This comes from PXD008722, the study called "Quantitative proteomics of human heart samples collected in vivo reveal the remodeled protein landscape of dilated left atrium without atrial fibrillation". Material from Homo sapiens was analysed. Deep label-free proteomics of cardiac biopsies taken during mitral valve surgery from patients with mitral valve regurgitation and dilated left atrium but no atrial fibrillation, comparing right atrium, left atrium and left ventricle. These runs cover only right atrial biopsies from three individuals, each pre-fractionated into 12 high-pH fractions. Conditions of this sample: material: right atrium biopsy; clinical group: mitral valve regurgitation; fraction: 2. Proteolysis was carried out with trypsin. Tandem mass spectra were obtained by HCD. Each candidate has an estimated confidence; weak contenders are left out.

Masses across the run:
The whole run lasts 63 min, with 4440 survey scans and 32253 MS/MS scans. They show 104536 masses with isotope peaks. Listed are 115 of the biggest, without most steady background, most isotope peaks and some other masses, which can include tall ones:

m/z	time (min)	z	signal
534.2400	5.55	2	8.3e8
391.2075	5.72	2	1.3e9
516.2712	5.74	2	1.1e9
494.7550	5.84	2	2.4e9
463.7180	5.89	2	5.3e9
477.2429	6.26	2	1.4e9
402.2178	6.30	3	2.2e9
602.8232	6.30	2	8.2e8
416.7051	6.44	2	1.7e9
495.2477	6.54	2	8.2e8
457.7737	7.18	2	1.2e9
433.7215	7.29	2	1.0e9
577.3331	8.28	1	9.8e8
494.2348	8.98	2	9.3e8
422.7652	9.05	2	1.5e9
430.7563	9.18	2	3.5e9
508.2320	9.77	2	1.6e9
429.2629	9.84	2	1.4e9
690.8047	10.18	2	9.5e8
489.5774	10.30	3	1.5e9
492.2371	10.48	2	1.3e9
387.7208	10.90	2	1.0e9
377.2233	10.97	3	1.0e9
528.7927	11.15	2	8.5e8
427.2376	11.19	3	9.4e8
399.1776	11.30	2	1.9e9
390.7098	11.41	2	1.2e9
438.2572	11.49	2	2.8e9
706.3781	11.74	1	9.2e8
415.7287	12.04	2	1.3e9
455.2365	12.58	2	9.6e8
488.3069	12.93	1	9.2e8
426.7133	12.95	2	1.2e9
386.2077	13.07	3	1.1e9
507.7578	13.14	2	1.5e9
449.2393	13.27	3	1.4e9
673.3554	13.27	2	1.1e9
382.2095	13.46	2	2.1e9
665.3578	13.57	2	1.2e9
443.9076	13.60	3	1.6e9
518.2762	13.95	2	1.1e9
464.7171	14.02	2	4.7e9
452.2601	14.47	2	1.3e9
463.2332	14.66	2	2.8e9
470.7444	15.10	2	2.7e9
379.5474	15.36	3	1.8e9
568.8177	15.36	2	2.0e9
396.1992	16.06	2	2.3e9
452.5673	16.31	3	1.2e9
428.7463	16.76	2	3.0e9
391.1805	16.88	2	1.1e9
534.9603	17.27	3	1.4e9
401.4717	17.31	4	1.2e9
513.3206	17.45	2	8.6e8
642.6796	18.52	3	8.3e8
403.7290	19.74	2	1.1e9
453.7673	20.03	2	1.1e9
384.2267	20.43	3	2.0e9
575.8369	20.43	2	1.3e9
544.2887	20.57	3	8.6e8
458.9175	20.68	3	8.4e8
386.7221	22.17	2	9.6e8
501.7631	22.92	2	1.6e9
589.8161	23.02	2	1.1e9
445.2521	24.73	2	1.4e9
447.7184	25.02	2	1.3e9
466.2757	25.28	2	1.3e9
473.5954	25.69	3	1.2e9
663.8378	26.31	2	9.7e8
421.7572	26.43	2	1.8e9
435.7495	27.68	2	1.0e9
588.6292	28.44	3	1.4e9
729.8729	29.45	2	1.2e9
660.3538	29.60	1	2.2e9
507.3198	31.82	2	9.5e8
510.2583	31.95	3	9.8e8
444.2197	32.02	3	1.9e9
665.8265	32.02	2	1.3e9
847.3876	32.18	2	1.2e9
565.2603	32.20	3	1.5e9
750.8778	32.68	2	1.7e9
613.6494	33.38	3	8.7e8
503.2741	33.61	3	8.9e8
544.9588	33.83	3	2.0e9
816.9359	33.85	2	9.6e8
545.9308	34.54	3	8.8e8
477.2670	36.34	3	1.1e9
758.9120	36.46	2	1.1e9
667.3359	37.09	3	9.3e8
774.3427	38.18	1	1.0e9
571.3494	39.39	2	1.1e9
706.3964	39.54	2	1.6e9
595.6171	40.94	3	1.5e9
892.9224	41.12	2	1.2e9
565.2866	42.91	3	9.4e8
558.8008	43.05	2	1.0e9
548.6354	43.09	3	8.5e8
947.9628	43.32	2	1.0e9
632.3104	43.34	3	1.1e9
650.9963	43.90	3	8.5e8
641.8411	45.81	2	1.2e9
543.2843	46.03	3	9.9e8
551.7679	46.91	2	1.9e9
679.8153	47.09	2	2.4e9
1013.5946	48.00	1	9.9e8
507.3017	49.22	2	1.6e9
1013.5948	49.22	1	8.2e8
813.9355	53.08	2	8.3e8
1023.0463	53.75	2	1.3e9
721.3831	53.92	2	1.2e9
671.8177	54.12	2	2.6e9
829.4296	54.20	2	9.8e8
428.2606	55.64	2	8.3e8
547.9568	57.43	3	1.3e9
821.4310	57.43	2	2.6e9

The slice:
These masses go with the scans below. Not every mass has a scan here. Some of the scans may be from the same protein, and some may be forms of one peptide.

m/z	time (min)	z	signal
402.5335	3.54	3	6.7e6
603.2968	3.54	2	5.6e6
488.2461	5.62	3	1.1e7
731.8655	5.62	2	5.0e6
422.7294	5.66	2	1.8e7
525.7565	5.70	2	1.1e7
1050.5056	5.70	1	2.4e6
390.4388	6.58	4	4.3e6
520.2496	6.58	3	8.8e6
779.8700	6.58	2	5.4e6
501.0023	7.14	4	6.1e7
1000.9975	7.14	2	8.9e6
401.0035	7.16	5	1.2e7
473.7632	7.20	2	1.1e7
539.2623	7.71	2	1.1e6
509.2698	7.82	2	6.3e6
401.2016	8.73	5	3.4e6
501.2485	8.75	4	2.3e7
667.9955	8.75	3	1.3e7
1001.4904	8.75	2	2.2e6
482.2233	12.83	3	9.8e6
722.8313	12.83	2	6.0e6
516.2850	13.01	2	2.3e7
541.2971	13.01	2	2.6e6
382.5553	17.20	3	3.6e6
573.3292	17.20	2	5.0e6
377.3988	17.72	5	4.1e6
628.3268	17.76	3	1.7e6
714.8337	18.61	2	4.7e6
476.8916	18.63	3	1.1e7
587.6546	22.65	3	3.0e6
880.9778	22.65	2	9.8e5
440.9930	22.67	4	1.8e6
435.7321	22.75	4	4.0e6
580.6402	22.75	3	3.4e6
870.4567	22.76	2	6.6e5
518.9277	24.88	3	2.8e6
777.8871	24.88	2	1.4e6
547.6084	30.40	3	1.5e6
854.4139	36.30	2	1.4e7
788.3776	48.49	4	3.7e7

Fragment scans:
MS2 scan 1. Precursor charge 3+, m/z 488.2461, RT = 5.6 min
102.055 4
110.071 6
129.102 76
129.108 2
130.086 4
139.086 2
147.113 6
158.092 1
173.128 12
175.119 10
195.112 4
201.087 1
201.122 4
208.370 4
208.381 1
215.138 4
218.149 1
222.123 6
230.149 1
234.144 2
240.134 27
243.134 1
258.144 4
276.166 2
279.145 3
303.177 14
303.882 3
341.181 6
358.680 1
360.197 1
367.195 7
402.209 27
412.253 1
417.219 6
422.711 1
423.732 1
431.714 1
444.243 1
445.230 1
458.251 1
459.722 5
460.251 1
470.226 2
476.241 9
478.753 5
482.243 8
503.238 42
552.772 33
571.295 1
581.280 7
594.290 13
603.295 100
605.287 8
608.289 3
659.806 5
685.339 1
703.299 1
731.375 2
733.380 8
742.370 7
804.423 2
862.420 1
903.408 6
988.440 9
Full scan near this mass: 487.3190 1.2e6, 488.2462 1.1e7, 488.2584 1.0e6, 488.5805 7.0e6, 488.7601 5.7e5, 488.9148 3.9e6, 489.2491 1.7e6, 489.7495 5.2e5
Annotated peaks: y1 175.119, y2 303.177, y6²⁺ 402.209, y7²⁺ 459.722, y8²⁺ 503.238, y9²⁺ 552.772, y10²⁺ 603.295, y11³⁺ 445.230, b2 258.144, y1-NH3 158.092, y4-NH3 571.295, y5-NH3 685.339, y8-NH3 988.440, y10-H2O²⁺ 594.290, b2-H2O 240.134, b3-H2O 341.181, a1 102.055, a2 230.149, p-H2O³⁺ 482.243, internal TV-CO 173.128, internal TV 201.122
Interpretation: EKTVSDTNREQR (almost certain)
Source protein: Titin (TTN, Q8WZ42)

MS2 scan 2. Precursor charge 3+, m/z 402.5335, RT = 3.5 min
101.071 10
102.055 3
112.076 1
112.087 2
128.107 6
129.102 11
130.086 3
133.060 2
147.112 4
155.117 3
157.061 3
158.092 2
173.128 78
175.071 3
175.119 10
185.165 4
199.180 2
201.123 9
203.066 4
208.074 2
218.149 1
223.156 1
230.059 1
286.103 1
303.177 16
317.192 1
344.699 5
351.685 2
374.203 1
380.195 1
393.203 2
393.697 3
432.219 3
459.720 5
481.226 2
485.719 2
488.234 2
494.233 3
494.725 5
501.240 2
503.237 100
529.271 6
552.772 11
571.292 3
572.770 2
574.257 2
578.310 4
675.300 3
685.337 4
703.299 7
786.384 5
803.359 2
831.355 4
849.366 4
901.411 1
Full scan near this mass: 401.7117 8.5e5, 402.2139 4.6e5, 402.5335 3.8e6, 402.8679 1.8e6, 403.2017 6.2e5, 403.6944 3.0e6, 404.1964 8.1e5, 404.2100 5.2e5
Against scan 1, this peptide measures about 257.14 Da lighter. The peaks in common include scan 1's y1, y2, y7²⁺, y8²⁺ and y9²⁺.
Annotated peaks: y1 175.119, y2 303.177, y3 432.219, y5²⁺ 351.685, y7²⁺ 459.720, y8²⁺ 503.237, y9²⁺ 552.772, b2 201.123, y1-NH3 158.092, y4-NH3 571.292, y5-NH3 685.337, y6-NH3 786.384, y6-H2O²⁺ 393.203, y6-NH3²⁺ 393.697, y7-NH3 901.411, y8-H2O²⁺ 494.233, y8-NH3²⁺ 494.725, a2 173.128, internal SD-CO 175.071, internal SD 203.066, internal TNRE 501.240, immonium Q 101.071, immonium E 102.055, immonium R-NH3 112.087
Interpretation: TVSDTNREQR (almost certain)
Source protein: Titin (TTN, Q8WZ42)

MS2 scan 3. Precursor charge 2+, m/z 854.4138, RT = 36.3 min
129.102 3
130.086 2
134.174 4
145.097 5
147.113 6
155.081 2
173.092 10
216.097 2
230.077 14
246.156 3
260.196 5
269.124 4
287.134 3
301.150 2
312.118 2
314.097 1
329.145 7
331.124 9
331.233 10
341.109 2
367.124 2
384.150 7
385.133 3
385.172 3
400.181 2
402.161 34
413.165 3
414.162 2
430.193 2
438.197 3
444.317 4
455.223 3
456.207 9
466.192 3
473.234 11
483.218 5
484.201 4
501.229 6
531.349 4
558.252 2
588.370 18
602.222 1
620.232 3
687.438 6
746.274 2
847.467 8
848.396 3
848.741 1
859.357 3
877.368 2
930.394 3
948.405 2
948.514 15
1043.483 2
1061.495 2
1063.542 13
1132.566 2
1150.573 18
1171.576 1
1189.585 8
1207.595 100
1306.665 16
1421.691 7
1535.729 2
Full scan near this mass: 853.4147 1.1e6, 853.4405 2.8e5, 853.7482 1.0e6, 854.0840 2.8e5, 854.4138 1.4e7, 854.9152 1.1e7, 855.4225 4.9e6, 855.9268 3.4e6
Annotated peaks: y1 147.113, y2 260.196, y3 331.233, y4 444.317, y5 531.349, y6 588.370, y7 687.438, y8 847.467, y9 948.514, y10 1063.542, y11 1150.573, y12 1207.595, y13 1306.665, y14 1421.691, y15 1535.729, b2 173.092, b3 287.134, b4 402.161, b5 501.229, b6 558.252, y1-H2O 129.102, y1-NH3 130.086, y11-H2O 1132.566, y12-H2O 1189.585, b2-H2O 155.081, b3-H2O 269.124, b4-H2O 384.150, b4-NH3 385.133, b5-H2O 483.218, b5-NH3 484.201, a2 145.097, a5 473.234, internal TN 216.097, internal ND 230.077, internal NDV 329.145, internal TND 331.124, internal TNDV 430.193
Interpretation: ATNDVGSDTC(cam)VGSIALK (almost certain)
Source protein: Titin (TTN, Q8WZ42)

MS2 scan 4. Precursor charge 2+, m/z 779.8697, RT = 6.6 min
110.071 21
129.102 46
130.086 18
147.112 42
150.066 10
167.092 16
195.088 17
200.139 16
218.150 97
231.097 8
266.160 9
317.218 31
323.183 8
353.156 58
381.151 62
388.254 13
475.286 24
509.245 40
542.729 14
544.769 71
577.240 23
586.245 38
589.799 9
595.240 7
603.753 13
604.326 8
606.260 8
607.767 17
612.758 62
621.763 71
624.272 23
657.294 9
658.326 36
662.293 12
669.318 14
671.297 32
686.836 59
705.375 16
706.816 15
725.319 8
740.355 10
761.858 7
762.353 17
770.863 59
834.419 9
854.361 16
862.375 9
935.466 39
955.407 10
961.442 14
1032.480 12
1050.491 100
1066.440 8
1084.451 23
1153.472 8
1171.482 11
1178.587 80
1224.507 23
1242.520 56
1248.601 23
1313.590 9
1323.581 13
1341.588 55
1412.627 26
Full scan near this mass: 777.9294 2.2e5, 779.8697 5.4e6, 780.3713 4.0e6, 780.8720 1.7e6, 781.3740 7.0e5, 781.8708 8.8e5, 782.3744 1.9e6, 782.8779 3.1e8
Annotated peaks: y1 147.112, y2 218.150, y3 317.218, y4 388.254, y5 475.286, y6 604.326, y7 705.375, y8 834.419, y9 935.466, y10 1050.491, y11 1178.587, y11²⁺ 589.799, y12²⁺ 658.326, y13²⁺ 686.836, b4 381.151, b5 509.245, b6 624.272, b7 725.319, b8 854.361, b9 955.407, b10 1084.451, b10²⁺ 542.729, b11 1171.482, b11²⁺ 586.245, b12 1242.520, b12²⁺ 621.763, b13 1341.588, b13²⁺ 671.297, b14 1412.627, b14²⁺ 706.816, y1-H2O 129.102, y1-NH3 130.086, y2-H2O 200.139, y10-H2O 1032.480, b6-H2O 606.260, b10-H2O 1066.440, b11-H2O 1153.472, b11-H2O²⁺ 577.240, b12-H2O 1224.507, b12-H2O²⁺ 612.758, b13-H2O 1323.581, b13-H2O²⁺ 662.293, a4 353.156, a13 1313.590, p-H2O²⁺ 770.863, internal GH-CO 167.092, internal GH 195.088, internal TE 231.097, internal HK 266.160, internal GHK 323.183, immonium H 110.071
Interpretation: GEGHKDTETESAVAK (almost certain)
Source protein: Titin (TTN, Q8WZ42)

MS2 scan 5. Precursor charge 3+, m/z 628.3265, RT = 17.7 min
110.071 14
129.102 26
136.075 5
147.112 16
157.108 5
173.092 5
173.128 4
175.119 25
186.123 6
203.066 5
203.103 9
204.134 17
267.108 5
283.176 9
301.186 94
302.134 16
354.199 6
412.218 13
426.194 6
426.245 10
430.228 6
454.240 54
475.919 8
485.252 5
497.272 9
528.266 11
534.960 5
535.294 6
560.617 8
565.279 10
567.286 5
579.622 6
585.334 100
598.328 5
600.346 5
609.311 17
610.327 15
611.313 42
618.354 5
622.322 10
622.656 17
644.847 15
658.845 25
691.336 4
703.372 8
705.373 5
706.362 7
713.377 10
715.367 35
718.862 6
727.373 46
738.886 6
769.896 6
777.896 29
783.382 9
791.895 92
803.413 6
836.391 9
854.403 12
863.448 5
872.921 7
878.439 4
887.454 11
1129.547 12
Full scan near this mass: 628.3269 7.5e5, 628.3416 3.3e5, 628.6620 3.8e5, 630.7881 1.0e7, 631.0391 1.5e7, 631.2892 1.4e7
Annotated peaks: y1 147.112, y2 204.134, y3 301.186, y4 430.228, y5 567.286, y7 803.413, y12²⁺ 715.367, b4 454.240, b6²⁺ 354.199, b10²⁺ 609.311, b11²⁺ 658.845, b12²⁺ 727.373, b13²⁺ 791.895, y1-H2O 129.102, y2-H2O 186.123, y3-H2O 283.176, y4-H2O 412.218, y12-H2O²⁺ 706.362, b12-NH3²⁺ 718.862, b13-NH3²⁺ 783.382, a4 426.245, p-H2O³⁺ 622.322, p-NH3³⁺ 622.656, internal HE 267.108, immonium H 110.071
Interpretation: RAPEPRPEFHVHEPGK (almost certain)
Source protein: Titin (TTN, Q8WZ42)

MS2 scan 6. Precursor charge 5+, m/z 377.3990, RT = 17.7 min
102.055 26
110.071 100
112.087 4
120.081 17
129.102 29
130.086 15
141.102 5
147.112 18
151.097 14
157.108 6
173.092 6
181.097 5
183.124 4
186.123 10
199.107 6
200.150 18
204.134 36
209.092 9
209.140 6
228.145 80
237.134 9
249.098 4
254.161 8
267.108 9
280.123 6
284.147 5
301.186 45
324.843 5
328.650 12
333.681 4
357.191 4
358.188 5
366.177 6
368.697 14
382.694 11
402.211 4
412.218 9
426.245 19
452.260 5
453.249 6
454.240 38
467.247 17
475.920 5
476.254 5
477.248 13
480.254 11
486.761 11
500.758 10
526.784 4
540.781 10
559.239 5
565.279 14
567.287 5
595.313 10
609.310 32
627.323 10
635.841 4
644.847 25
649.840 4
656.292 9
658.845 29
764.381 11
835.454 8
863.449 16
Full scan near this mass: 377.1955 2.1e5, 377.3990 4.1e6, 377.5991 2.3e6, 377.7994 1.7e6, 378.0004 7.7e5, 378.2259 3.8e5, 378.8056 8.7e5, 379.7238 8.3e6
Same neutral mass as scan 5, in a different charge state and at about the same time. Recurring here: that scan's b4, b10²⁺, b11²⁺, y1, y2, y3 and y5.
Annotated peaks: y1 147.112, y2 204.134, y3 301.186, y3²⁺ 151.097, y5 567.287, y5²⁺ 284.147, y6²⁺ 333.681, y7²⁺ 402.211, y12³⁺ 477.248, b2 228.145, b4 454.240, b8²⁺ 467.247, b9²⁺ 540.781, b10²⁺ 609.310, b11²⁺ 658.845, y1-H2O 129.102, y1-NH3 130.086, y2-H2O 186.123, y4-H2O 412.218, b11-H2O²⁺ 649.840, a2 200.150, a4 426.245, internal HV-CO 209.140, internal HV 237.134, internal HE-H2O 249.098, internal PR 254.161, internal HE 267.108, internal VHE 366.177, internal PEPR 480.254, internal PRPEF 627.323, internal PRPEFH 764.381, immonium E 102.055, immonium H 110.071, immonium R-NH3 112.087, immonium F 120.081
Interpretation: RAPEPRPEFHVHEPGK (almost certain)
Source protein: Titin (TTN, Q8WZ42)

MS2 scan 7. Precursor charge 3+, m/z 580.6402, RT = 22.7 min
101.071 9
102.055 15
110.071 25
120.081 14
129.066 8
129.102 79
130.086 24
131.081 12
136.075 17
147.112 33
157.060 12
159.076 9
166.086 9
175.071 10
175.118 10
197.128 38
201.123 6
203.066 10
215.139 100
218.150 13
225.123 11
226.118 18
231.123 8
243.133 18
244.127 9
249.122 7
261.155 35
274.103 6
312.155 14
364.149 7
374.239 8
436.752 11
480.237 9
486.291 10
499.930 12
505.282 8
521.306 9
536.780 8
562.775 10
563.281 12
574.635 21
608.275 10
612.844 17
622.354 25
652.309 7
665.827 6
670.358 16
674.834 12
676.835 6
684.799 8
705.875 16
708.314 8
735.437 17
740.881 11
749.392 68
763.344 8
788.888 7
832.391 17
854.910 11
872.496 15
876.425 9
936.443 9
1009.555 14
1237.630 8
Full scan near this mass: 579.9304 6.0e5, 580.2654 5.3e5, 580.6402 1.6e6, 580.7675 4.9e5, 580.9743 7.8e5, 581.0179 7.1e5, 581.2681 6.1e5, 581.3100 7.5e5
Annotated peaks: y1 147.112, y2 261.155, y2²⁺ 131.081, y3 374.239, y4 521.306, y5 622.354, y6 735.437, y7 872.496, y7²⁺ 436.752, y8 1009.555, y8²⁺ 505.282, y10²⁺ 612.844, y11²⁺ 670.358, y12²⁺ 705.875, y13²⁺ 749.392, y13³⁺ 499.930, b2 243.133, y1-H2O 129.102, y1-NH3 130.086, y2-NH3 244.127, y13-NH3²⁺ 740.881, b2-H2O 225.123, b3-H2O 312.155, b12-H2O²⁺ 674.834, b14-NH3²⁺ 788.888, a1 102.055, a2 215.139, p-H2O³⁺ 574.635, internal SA 159.076, internal DS-CO 175.071, internal LS 201.123, internal DS 203.066, internal TF 249.122, internal SAD 274.103, immonium H 110.071, immonium F 120.081
Interpretation: ELSADSKHHITFINK (almost certain)
Source protein: Titin (TTN, Q8WZ42)

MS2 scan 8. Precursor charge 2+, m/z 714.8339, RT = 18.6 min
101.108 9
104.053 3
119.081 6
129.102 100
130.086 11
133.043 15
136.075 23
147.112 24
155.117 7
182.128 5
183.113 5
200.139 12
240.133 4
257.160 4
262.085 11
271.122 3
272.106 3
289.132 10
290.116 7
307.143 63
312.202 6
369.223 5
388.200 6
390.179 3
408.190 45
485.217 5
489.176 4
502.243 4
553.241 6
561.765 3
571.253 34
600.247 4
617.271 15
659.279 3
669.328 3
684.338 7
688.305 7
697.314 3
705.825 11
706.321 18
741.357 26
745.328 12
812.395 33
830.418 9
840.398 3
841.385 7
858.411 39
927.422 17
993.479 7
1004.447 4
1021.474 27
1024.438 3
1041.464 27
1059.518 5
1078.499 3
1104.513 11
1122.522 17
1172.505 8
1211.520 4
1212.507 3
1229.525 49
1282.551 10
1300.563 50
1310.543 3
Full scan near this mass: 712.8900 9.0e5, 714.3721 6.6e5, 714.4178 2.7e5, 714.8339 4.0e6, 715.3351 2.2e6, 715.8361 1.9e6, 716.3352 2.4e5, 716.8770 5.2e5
Annotated peaks: y1 147.112, y2 307.143, y3 408.190, y4 571.253, y5 684.338, y6 741.357, y7 812.395, y8 927.422, y9 1041.464, y10 1172.505, y11 1229.525, y12 1300.563, b2 200.139, b3 257.160, b4 388.200, b5 502.243, b6 617.271, b7 688.305, b8 745.328, b9 858.411, b10 1021.474, b11 1122.522, b11²⁺ 561.765, b12 1282.551, y1-H2O 129.102, y1-NH3 130.086, y2-H2O 289.132, y2-NH3 290.116, y3-H2O 390.179, y4-H2O 553.241, y9-NH3 1024.438, y11-H2O 1211.520, y11-NH3 1212.507, b2-H2O 182.128, b2-NH3 183.113, b3-NH3 240.133, b5-NH3 485.217, b6-NH3 600.247, b9-H2O 840.398, b9-NH3 841.385, b10-NH3 1004.447, b11-H2O 1104.513, a1 101.108, a9 830.418, a10 993.479, p-H2O²⁺ 705.825, p-NH3²⁺ 706.321, internal TC(cam) 262.085, immonium M 104.053, immonium C(cam) 133.043, immonium Y 136.075
Interpretation: KAGMNDAGLYTC(cam)K (almost certain)
Source protein: Titin (TTN, Q8WZ42)

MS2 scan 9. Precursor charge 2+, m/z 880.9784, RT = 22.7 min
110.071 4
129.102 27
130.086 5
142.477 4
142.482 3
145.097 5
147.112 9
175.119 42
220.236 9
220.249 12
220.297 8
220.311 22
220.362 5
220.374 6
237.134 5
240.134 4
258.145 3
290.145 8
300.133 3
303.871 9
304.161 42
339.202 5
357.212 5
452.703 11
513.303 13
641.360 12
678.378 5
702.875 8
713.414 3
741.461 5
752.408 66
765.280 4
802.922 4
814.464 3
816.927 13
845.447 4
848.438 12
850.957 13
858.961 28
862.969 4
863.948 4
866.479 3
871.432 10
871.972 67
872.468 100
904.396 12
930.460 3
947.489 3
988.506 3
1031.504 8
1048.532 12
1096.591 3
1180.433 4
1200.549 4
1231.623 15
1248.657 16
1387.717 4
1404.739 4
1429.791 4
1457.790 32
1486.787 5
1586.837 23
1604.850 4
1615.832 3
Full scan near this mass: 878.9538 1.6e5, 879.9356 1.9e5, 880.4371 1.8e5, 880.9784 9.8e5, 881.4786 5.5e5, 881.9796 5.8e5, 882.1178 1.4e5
Annotated peaks: y1 175.119, y2 304.161, y8 947.489, y9 1048.532, y11 1248.657, y13 1404.739, y13²⁺ 702.875, y14²⁺ 752.408, y15²⁺ 816.927, b2 258.145, b3 357.212, b5 513.303, b7 713.414, b8 814.464, b14 1457.790, b15 1586.837, y8-NH3 930.460, y9-NH3 1031.504, y11-NH3 1231.623, y13-NH3 1387.717, y14-NH3 1486.787, y15-NH3 1615.832, b2-H2O 240.134, b3-H2O 339.202, a14 1429.791, p-H2O²⁺ 871.972, p-NH3²⁺ 872.468
Interpretation: KEVGVSITGTTVREER (almost certain)
Source protein: Titin (TTN, Q8WZ42)

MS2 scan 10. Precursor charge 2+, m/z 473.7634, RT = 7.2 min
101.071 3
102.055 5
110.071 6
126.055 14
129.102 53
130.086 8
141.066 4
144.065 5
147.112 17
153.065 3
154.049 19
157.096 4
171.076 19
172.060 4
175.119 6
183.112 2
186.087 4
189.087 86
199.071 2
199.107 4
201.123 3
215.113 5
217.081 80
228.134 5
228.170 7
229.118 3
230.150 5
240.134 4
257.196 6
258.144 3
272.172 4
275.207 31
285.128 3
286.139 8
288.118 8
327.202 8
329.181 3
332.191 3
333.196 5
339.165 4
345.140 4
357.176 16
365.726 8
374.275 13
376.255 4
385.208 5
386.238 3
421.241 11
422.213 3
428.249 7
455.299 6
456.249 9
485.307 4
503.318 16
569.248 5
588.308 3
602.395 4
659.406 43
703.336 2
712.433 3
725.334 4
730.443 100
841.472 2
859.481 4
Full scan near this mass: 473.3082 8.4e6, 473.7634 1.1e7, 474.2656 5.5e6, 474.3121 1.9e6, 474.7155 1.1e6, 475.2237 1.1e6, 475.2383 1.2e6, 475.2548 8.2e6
Annotated peaks: y1 147.112, y2 275.207, y3 374.275, y4 503.318, y6 659.406, y7 730.443, y7²⁺ 365.726, y8 859.481, b2 217.081, b3 288.118, b4 345.140, y1-H2O 129.102, y1-NH3 130.086, y2-H2O 257.196, y4-H2O 485.307, y7-H2O 712.433, y8-H2O 841.472, y8-H2O²⁺ 421.241, b2-H2O 199.071, a2 189.087, internal GV 157.096, internal VE-CO 201.123, internal AGV 228.134, internal VK 228.170, internal VE 229.118, internal GVE 286.139, internal EAGV 357.176, internal GVEV 385.208, immonium E 102.055
Interpretation: SEAGVEVKK (almost certain)
Source protein: Titin (TTN, Q8WZ42)

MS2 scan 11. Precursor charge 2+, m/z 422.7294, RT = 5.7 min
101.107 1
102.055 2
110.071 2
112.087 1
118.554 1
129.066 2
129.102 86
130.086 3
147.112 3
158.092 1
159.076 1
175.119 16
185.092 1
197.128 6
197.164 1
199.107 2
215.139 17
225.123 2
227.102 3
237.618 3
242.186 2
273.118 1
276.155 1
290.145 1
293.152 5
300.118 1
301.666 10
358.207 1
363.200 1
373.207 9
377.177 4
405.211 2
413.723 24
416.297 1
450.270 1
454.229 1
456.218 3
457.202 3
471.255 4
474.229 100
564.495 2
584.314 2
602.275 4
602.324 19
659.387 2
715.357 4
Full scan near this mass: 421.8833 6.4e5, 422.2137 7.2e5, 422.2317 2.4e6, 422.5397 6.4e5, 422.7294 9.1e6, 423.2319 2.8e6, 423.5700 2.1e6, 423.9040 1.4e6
Annotated peaks: y1 175.119, y2 290.145, y3 377.177, y4 474.229, y4²⁺ 237.618, y5 602.324, y5²⁺ 301.666, y6²⁺ 358.207, y1-NH3 158.092, y2-NH3 273.118, y4-H2O 456.218, y4-NH3 457.202, y5-H2O 584.314, y5-NH3²⁺ 293.152, b2-H2O 225.123, b4-H2O 450.270, a1 102.055, a2 215.139, p-H2O²⁺ 413.723, internal PS 185.092, internal IK 242.186, internal PSD 300.118, immonium K 101.107, immonium R-NH3 112.087
Interpretation: EIKPSDR (almost certain)
Source protein: Titin (TTN, Q8WZ42)

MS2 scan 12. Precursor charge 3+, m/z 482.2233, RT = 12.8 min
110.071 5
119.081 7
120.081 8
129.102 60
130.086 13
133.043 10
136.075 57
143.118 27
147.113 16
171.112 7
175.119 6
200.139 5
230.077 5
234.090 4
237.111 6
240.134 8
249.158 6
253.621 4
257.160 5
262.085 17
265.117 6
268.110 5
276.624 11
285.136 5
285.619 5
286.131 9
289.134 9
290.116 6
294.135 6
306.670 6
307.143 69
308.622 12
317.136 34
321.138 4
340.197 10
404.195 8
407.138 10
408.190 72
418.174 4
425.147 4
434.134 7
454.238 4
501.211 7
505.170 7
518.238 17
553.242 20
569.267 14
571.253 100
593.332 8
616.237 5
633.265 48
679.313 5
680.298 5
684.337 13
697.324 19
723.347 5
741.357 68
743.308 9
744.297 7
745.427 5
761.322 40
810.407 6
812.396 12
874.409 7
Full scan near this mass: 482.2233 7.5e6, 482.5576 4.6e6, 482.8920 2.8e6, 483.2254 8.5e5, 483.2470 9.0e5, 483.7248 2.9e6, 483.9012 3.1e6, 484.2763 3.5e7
Compared with scan 8, the neutral mass is about 15.99 Da heavier. Shared peaks include that scan's b3, y1, y2, y3, y4, y5, y6 and y7. Shifted by that mass: scan 8's b4 to 404.195, b5 to 518.238, b6 to 633.265, b8 to 761.322, b9 to 874.409.
Annotated peaks: y1 147.113, y2 307.143, y3 408.190, y4 571.253, y4²⁺ 286.131, y5 684.337, y6 741.357, y7 812.396, b2 200.139, b3 257.160, b4 404.195, b5 518.238, b6 633.265, b6²⁺ 317.136, b8 761.322, b9 874.409, y1-H2O 129.102, y1-NH3 130.086, y2-H2O 289.134, y2-NH3 290.116, y4-H2O 553.242, y6-H2O 723.347, b3-NH3 240.134, b3-H2O²⁺ 120.081, b4-CH4SO 340.197, b5-CH4SO 454.238, b5-NH3 501.211, b6-CH4SO 569.267, b6-NH3 616.237, b6-NH3²⁺ 308.622, b8-CH4SO 697.324, b8-H2O 743.308, b8-NH3 744.297, b9-CH4SO 810.407, internal GL-CO 143.118, internal GL 171.112, internal ND 230.077, internal M(ox)N-CO 234.090, internal M(ox)N 262.085, internal YT 265.117, internal YTC(cam)-H2O 407.138, internal YTC(cam) 425.147, internal GM(ox)ND 434.134, immonium C(cam) 133.043, immonium Y 136.075
Interpretation: KAGM(ox)NDAGLYTC(cam)K (almost certain)
Source protein: Titin (TTN, Q8WZ42)

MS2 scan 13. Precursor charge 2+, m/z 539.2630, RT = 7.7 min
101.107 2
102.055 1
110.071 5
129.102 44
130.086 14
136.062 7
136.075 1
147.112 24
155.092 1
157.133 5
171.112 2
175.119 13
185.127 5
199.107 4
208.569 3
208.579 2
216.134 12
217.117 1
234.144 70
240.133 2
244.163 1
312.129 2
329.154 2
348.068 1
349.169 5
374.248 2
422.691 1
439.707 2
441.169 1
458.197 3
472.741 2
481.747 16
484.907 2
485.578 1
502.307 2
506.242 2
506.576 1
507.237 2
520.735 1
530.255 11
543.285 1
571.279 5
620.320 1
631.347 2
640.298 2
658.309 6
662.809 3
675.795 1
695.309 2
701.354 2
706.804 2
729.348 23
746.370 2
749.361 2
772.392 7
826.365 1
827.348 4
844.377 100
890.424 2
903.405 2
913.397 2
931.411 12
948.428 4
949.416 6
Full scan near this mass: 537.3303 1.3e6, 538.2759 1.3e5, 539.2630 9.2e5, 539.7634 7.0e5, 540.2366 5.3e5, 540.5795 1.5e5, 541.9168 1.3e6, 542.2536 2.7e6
Annotated peaks: y1 147.112, y2 234.144, y3 349.169, y5 507.237, y6 620.320, y7 749.361, y9²⁺ 481.747, b3 329.154, b4 458.197, b5 571.279, b6 658.309, b7 729.348, b8 844.377, b8²⁺ 422.691, b9 931.411, y1-H2O 129.102, y1-NH3 130.086, y2-H2O 216.134, y2-NH3 217.117, y9-H2O²⁺ 472.741, b3-NH3 312.129, b4-NH3 441.169, b6-H2O 640.298, b8-H2O 826.365, b8-NH3 827.348, b9-H2O 913.397, a5 543.285, a7 701.354, a9 903.405, p-H2O²⁺ 530.255, immonium K 101.107, immonium E 102.055
Interpretation: DGRELSADSK (almost certain)
Source protein: Titin (TTN, Q8WZ42)

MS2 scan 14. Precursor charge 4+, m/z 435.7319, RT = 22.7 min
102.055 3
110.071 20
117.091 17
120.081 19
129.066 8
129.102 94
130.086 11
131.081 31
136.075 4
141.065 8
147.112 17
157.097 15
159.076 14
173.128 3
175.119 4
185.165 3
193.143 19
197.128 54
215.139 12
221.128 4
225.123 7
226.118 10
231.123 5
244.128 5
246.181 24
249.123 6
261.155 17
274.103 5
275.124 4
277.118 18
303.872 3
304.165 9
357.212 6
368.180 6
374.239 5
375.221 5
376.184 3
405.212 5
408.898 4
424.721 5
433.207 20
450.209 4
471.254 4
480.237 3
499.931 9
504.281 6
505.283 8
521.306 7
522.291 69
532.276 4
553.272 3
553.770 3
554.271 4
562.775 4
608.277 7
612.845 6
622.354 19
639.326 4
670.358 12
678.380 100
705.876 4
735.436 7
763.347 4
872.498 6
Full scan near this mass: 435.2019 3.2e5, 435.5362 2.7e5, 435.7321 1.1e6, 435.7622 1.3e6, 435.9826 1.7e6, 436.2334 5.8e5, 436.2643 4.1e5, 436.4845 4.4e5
The same neutral mass as scan 7, at another charge and at about the same time. The peaks in common include scan 7's y5, y6, y7, y8²⁺, y10²⁺, y11²⁺, y12²⁺ and y13³⁺.
Annotated peaks: y1 147.112, y2 261.155, y2²⁺ 131.081, y3 374.239, y4 521.306, y5 622.354, y6 735.436, y7 872.498, y8²⁺ 505.283, y10²⁺ 612.845, y10³⁺ 408.898, y11²⁺ 670.358, y12²⁺ 705.876, y13³⁺ 499.931, y1-H2O 129.102, y1-NH3 130.086, y2-NH3 244.128, y3-NH3 357.212, y4-NH3 504.281, b2-H2O 225.123, a1 102.055, a2 215.139, internal SAD 274.103, immonium H 110.071, immonium F 120.081
Interpretation: ELSADSKHHITFINK (almost certain)
Source protein: Titin (TTN, Q8WZ42)

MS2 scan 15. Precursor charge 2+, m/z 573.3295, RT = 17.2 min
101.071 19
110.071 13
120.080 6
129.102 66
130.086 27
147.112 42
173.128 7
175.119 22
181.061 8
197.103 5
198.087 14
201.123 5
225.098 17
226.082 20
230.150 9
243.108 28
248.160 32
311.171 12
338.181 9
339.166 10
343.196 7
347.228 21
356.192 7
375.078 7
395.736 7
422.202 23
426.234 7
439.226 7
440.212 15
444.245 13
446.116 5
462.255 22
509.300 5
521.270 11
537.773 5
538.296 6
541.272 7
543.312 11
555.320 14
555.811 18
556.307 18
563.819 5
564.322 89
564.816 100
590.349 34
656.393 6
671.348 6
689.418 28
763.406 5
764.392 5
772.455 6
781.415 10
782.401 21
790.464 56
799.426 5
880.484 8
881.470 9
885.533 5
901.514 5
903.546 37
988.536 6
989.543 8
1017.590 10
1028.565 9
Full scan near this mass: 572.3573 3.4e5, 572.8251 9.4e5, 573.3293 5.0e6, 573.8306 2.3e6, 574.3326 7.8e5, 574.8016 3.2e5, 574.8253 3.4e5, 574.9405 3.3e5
Annotated peaks: y1 147.112, y2 248.160, y3 347.228, y4 462.255, y5 590.349, y6 689.418, y7 790.464, y7²⁺ 395.736, y8 903.546, y9 1017.590, y9²⁺ 509.300, b2 243.108, b3 356.192, b5 556.307, b7 799.426, y1-H2O 129.102, y1-NH3 130.086, y2-H2O 230.150, y4-H2O 444.245, y7-H2O 772.455, y8-H2O 885.533, b2-H2O 225.098, b2-NH3 226.082, b3-H2O 338.181, b3-NH3 339.166, b4-H2O 439.226, b4-NH3 440.212, b5-H2O 538.296, b7-H2O 781.415, b7-NH3 782.401, b8-H2O 880.484, b8-NH3 881.470, a1 101.071, p-H2O²⁺ 564.322, p-NH3²⁺ 564.816, internal TV-CO 173.128, internal TV 201.123, internal VKD 343.196
Interpretation: QNLTVKDVTK (almost certain)
Source protein: Titin (TTN, Q8WZ42)

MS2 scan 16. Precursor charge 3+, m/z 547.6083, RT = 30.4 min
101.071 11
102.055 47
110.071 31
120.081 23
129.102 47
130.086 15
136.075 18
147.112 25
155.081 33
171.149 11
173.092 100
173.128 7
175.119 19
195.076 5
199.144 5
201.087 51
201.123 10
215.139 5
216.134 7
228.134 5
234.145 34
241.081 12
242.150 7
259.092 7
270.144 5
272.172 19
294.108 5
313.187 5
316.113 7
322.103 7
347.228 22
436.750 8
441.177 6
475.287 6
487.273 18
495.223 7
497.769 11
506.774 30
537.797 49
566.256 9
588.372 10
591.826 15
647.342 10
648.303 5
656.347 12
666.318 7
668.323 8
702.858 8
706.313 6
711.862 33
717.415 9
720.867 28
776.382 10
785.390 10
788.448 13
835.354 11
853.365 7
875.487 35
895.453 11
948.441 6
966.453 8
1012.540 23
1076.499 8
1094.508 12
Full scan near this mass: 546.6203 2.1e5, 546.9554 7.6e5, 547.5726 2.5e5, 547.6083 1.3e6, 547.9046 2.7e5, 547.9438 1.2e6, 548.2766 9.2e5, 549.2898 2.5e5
Annotated peaks: y1 147.112, y2 234.145, y3 347.228, y4 475.287, y5 588.372, y6 717.415, y7 788.448, y8 875.487, y9 1012.540, y9²⁺ 506.774, y11²⁺ 591.826, y12²⁺ 656.347, y13²⁺ 720.867, y14²⁺ 785.390, b2 201.087, b8 853.365, y1-H2O 129.102, y1-NH3 130.086, y2-H2O 216.134, y9-H2O²⁺ 497.769, y12-H2O²⁺ 647.342, y13-H2O²⁺ 711.862, y14-H2O²⁺ 776.382, b8-H2O 835.354, a2 173.092, internal LS-CO 173.128, internal LS 201.123, internal EE-H2O 241.081, internal LQ 242.150, internal EE 259.092, internal EEG 316.113, immonium Q 101.071, immonium E 102.055, immonium H 110.071
Interpretation: AEEEGLHSAELQLSK (almost certain)
Source protein: Titin (TTN, Q8WZ42)

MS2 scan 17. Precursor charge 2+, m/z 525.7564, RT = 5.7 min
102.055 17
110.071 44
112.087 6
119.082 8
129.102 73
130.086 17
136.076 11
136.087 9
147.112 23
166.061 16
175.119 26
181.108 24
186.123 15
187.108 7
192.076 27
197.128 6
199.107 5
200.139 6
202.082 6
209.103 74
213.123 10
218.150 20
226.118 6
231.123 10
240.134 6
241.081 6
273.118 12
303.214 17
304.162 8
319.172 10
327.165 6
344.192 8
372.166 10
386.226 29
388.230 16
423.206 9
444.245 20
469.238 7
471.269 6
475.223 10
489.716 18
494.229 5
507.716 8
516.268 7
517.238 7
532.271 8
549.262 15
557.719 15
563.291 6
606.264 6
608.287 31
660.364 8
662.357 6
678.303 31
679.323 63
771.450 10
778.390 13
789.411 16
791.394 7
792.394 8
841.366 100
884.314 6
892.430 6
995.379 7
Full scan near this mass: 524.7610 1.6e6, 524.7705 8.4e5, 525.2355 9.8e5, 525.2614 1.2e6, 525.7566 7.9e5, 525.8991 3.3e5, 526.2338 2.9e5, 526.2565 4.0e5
Annotated peaks: y1 147.112, y6 608.287, y7 679.323, y8 778.390, y9 892.430, b3 273.118, y1-H2O 129.102, y1-NH3 130.086, p-NH3²⁺ 517.238
Interpretation: ASNVAGSDTTK (almost certain)
Source protein: Titin (TTN, Q8WZ42)

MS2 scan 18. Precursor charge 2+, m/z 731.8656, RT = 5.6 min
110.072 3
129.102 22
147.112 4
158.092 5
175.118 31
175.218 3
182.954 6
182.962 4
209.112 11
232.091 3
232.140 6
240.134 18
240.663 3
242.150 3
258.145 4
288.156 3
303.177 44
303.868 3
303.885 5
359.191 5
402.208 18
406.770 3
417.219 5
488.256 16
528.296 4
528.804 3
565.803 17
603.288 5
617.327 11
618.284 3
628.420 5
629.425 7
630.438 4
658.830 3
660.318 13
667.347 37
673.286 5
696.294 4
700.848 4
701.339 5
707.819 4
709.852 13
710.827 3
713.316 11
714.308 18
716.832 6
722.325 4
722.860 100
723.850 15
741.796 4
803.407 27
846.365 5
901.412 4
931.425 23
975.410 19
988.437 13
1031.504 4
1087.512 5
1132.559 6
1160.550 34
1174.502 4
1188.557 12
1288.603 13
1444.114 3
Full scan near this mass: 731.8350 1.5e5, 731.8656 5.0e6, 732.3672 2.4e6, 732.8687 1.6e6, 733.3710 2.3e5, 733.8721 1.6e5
The same neutral mass as scan 1, at another charge and at about the same time. Recurring here: that scan's b2, y1, y2, y6²⁺ and y10²⁺.
Annotated peaks: y1 175.118, y2 303.177, y6 803.407, y6²⁺ 402.208, y10²⁺ 603.288, y11²⁺ 667.347, b2 258.145, b3 359.191, b6 660.318, b9 1031.504, b10 1160.550, b11 1288.603, y1-NH3 158.092, y7-NH3 901.412, y8-NH3 988.437, y9-NH3 1087.512, y10-NH3 1188.557, y11-NH3²⁺ 658.830, b2-H2O 240.134, a10 1132.559, p-H2O²⁺ 722.860, internal TVS 288.156
Interpretation: EKTVSDTNREQR (almost certain)
Source protein: Titin (TTN, Q8WZ42)

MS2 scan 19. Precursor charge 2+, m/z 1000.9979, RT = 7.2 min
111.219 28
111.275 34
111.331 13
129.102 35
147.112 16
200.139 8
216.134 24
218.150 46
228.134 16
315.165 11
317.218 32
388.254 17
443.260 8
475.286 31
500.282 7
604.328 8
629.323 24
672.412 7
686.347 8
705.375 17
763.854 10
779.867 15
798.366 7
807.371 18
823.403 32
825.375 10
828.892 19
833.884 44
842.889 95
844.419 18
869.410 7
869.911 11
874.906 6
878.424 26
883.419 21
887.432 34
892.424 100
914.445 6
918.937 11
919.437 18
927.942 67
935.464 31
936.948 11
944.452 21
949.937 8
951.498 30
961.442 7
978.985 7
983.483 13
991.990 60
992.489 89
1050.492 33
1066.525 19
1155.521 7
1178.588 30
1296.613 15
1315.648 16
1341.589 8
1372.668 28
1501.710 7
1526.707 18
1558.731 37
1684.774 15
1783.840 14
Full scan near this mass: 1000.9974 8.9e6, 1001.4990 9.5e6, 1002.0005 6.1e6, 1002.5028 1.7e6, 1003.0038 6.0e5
Relative to scan 4, the neutral mass is about 442.26 Da heavier. The peaks in common include scan 4's y3, y4, y5, y6, y7, y9, y10 and y11. Shifted by that mass: that scan's b4 to 823.403 (b8 here), b5 to 951.498 (b9 here), b6 to 1066.525 (b10 here), b8 to 1296.613 (b12 here), b10 to 1526.707 (b14 here).
Annotated peaks: y1 147.112, y2 218.150, y3 317.218, y4 388.254, y5 475.286, y6 604.328, y7 705.375, y9 935.464, y10 1050.492, y11 1178.588, y12 1315.648, y13 1372.668, y14 1501.710, y15 1558.731, y15²⁺ 779.867, y17²⁺ 887.432, y18²⁺ 944.452, b2 228.134, b3 315.165, b4 443.260, b5 500.282, b6 629.323, b7 686.347, b8 823.403, b9 951.498, b10 1066.525, b12 1296.613, b14 1526.707, b14²⁺ 763.854, b15²⁺ 807.371, b16 1684.774, b16²⁺ 842.889, b17 1783.840, b17²⁺ 892.424, b18²⁺ 927.942, y1-H2O 129.102, y17-H2O²⁺ 878.424, b15-H2O²⁺ 798.366, b16-H2O²⁺ 833.884, b17-H2O²⁺ 883.419, b18-H2O²⁺ 918.937, b18-NH3²⁺ 919.437, a2 200.139, p-H2O²⁺ 991.990, p-NH3²⁺ 992.489, internal SK 216.134
Interpretation: INSKGEGHKDTETESAVAK (almost certain)
Source protein: Titin (TTN, Q8WZ42)

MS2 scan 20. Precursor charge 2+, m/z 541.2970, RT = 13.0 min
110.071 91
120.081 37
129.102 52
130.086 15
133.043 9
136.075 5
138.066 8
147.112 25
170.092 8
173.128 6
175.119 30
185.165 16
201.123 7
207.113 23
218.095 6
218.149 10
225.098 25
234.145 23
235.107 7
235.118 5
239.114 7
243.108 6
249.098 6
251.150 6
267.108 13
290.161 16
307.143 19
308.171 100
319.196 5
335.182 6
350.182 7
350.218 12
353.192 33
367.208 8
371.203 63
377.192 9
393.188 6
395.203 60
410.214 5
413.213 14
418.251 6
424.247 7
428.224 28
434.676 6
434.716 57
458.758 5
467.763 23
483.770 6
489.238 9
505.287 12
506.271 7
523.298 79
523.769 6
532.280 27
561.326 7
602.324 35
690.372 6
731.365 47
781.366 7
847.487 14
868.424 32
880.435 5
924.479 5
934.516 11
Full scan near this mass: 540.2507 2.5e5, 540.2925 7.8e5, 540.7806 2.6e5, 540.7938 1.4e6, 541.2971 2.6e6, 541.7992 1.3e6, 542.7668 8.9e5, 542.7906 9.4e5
Annotated peaks: y1 147.112, y2 218.149, y3 319.196, y5 561.326, y8 847.487, y8²⁺ 424.247, y9 934.516, y9²⁺ 467.763, b2 235.107, y1-H2O 129.102, y1-NH3 130.086, y2-NH3 201.123, y9-H2O²⁺ 458.758, a2 207.113, immonium F 120.081
Interpretation: FSGTKEITAK (almost certain)
Source protein: Titin (TTN, Q8WZ42)

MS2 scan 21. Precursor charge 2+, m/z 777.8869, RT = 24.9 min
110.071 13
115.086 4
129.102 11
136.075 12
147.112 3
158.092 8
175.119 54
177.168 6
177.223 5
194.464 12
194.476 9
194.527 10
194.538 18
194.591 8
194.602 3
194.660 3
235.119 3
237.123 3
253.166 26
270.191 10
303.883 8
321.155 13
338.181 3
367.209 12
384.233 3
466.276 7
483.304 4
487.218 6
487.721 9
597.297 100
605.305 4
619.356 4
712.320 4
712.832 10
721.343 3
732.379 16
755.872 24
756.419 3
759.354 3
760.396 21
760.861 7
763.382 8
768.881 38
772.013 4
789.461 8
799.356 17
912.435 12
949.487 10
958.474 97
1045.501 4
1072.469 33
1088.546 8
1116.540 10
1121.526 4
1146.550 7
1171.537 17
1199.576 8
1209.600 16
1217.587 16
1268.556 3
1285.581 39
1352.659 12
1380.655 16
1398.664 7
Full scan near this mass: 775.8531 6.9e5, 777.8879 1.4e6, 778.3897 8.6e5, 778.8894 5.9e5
Annotated peaks: y1 175.119, y2 338.181, y5 597.297, y6 712.320, y7 799.356, y8 912.435, y9 1072.469, y10 1171.537, y11 1285.581, y12²⁺ 721.343, b2 270.191, b3 384.233, b4 483.304, b6 756.419, b8 958.474, b9 1045.501, b10 1116.540, b11 1217.587, b12 1380.655, y1-NH3 158.092, y2-NH3 321.155, y11-NH3 1268.556, y12-NH3²⁺ 712.832, b2-NH3 253.166, b3-NH3 367.209, b4-NH3 466.276, b11-H2O 1199.576, a10 1088.546, a12 1352.659, p-H2O²⁺ 768.881, immonium Y 136.075
Interpretation: IRNVC(cam)LSDSATYR (almost certain)
Source protein: a variant or close relative of Titin (TTN, Q8WZ42)

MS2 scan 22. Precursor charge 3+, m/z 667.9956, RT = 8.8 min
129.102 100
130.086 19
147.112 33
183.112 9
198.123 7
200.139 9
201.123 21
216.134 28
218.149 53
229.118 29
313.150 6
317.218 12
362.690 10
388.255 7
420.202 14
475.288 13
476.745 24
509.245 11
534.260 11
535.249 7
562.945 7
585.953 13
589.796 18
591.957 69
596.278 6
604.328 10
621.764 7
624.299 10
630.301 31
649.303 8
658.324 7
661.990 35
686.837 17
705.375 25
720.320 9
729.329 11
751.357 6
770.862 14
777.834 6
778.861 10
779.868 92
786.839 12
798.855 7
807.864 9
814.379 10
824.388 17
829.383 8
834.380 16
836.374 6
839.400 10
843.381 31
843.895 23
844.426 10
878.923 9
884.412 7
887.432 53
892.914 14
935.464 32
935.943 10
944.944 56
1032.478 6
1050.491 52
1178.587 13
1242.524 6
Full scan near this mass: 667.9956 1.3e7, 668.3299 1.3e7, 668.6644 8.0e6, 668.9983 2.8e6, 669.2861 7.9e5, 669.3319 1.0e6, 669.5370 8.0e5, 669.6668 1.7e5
Compared with scan 19, this peptide measures about 0.98 Da heavier. The peaks in common include scan 19's y5, y6, y7, y9, y10, y11, y15²⁺ and y17²⁺. Moved by the same mass, divided by the ion's charge: scan 19's b2 to 229.118, b8 to 824.388, b15²⁺ to 807.864, b16²⁺ to 843.381, b17²⁺ to 892.914.
Annotated peaks: y1 147.112, y2 218.149, y3 317.218, y4 388.255, y5 475.288, y6 604.328, y7 705.375, y9 935.464, y10 1050.491, y11 1178.587, y11²⁺ 589.796, y12²⁺ 658.324, y13²⁺ 686.837, y14²⁺ 751.357, y15²⁺ 779.868, y16³⁺ 562.945, y17²⁺ 887.432, y17³⁺ 591.957, y18²⁺ 944.944, y18³⁺ 630.301, b2 229.118, b8 824.388, b9²⁺ 476.745, b10²⁺ 534.260, b12²⁺ 649.303, b15²⁺ 807.864, b16²⁺ 843.381, b17²⁺ 892.914, y1-H2O 129.102, y1-NH3 130.086, y2-H2O 200.139, y10-H2O 1032.478, y15-H2O²⁺ 770.862, y17-NH3²⁺ 878.923, y18-H2O²⁺ 935.943, b15-H2O²⁺ 798.855, b16-H2O²⁺ 834.380, a2 201.123, p-H2O³⁺ 661.990, internal SK-H2O 198.123, internal SK 216.134
Interpretation: IN(deam)SKGEGHKDTETESAVAK (almost certain)
Source protein: Titin (TTN, Q8WZ42)

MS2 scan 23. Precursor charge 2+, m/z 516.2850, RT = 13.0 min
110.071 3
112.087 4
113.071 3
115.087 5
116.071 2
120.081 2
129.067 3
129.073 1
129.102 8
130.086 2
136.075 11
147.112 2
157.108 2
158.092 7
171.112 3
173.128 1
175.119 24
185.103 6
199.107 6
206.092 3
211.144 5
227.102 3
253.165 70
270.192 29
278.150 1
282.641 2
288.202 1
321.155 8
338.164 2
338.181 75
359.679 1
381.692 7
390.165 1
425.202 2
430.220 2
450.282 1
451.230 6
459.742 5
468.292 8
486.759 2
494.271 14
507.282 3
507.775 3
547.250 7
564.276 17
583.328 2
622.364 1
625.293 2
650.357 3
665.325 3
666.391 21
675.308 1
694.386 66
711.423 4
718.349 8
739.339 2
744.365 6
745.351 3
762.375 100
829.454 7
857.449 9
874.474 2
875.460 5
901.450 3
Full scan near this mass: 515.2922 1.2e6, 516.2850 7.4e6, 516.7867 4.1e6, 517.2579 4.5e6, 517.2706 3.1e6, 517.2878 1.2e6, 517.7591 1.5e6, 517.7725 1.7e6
Annotated peaks: y1 175.119, y2 338.181, y4 564.276, y4²⁺ 282.641, y5 665.325, y6 762.375, y6²⁺ 381.692, y7²⁺ 459.742, b2 270.192, b4 468.292, b6 694.386, b7 857.449, y1-H2O 157.108, y1-NH3 158.092, y2-NH3 321.155, y4-NH3 547.250, y6-H2O 744.365, y6-NH3 745.351, y7-NH3 901.450, y7-NH3²⁺ 451.230, b2-NH3 253.165, b4-H2O 450.282, a6 666.391, a7 829.454, p-H2O²⁺ 507.282, p-NH3²⁺ 507.775, internal PT-CO 171.112, internal PT 199.107, internal PE 227.102, internal PEY 390.165, internal PTPE 425.202, immonium R-NH3 112.087, immonium Y 136.075
Interpretation: LRPTPEYR (almost certain)
Source protein: Titin (TTN, Q8WZ42)

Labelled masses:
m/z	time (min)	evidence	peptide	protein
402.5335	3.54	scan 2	TVSDTNREQR	TTN
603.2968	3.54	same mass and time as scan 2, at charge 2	TVSDTNREQR	TTN
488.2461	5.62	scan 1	EKTVSDTNREQR	TTN
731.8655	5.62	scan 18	EKTVSDTNREQR	TTN
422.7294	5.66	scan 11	EIKPSDR	TTN
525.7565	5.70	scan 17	ASNVAGSDTTK	TTN
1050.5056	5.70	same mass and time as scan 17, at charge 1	ASNVAGSDTTK	TTN
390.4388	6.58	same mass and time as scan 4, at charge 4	GEGHKDTETESAVAK	TTN
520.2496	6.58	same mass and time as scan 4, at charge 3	GEGHKDTETESAVAK	TTN
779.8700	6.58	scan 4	GEGHKDTETESAVAK	TTN
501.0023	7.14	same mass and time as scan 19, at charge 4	INSKGEGHKDTETESAVAK	TTN
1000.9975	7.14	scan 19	INSKGEGHKDTETESAVAK	TTN
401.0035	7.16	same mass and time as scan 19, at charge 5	INSKGEGHKDTETESAVAK	TTN
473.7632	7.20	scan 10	SEAGVEVKK	TTN
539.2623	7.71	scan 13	DGRELSADSK	TTN
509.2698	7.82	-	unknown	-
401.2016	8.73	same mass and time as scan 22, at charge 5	IN(deam)SKGEGHKDTETESAVAK	TTN
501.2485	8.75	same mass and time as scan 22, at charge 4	IN(deam)SKGEGHKDTETESAVAK	TTN
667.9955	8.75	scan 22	IN(deam)SKGEGHKDTETESAVAK	TTN
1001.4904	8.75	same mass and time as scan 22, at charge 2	IN(deam)SKGEGHKDTETESAVAK	TTN
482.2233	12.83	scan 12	KAGM(ox)NDAGLYTC(cam)K	TTN
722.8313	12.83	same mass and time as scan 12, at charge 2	KAGM(ox)NDAGLYTC(cam)K	TTN
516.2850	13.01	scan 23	LRPTPEYR	TTN
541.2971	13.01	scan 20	FSGTKEITAK	TTN
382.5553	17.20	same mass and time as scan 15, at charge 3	QNLTVKDVTK	TTN
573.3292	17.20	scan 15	QNLTVKDVTK	TTN
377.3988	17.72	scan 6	RAPEPRPEFHVHEPGK	TTN
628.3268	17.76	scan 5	RAPEPRPEFHVHEPGK	TTN
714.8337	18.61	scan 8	KAGMNDAGLYTC(cam)K	TTN
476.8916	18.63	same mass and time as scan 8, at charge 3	KAGMNDAGLYTC(cam)K	TTN
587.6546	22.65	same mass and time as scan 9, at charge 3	KEVGVSITGTTVREER	TTN
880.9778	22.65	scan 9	KEVGVSITGTTVREER	TTN
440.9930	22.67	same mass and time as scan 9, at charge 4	KEVGVSITGTTVREER	TTN
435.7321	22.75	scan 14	ELSADSKHHITFINK	TTN
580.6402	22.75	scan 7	ELSADSKHHITFINK	TTN
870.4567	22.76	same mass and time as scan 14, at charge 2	ELSADSKHHITFINK	TTN
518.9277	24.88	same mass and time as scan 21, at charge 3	IRNVC(cam)LSDSATYR	a variant or close relative of TTN
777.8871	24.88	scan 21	IRNVC(cam)LSDSATYR	a variant or close relative of TTN
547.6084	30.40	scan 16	AEEEGLHSAELQLSK	TTN
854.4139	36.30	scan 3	ATNDVGSDTC(cam)VGSIALK	TTN
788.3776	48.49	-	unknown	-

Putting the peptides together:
- Scans 1, 2, 3, 4, 5, 6, 7, 8, 9, 10, 11, 12, 13, 14, 15, 16, 17, 18, 19, 20, 21, 22 and 23: 18 peptides of Titin (TTN, Q8WZ42) or of its close relatives.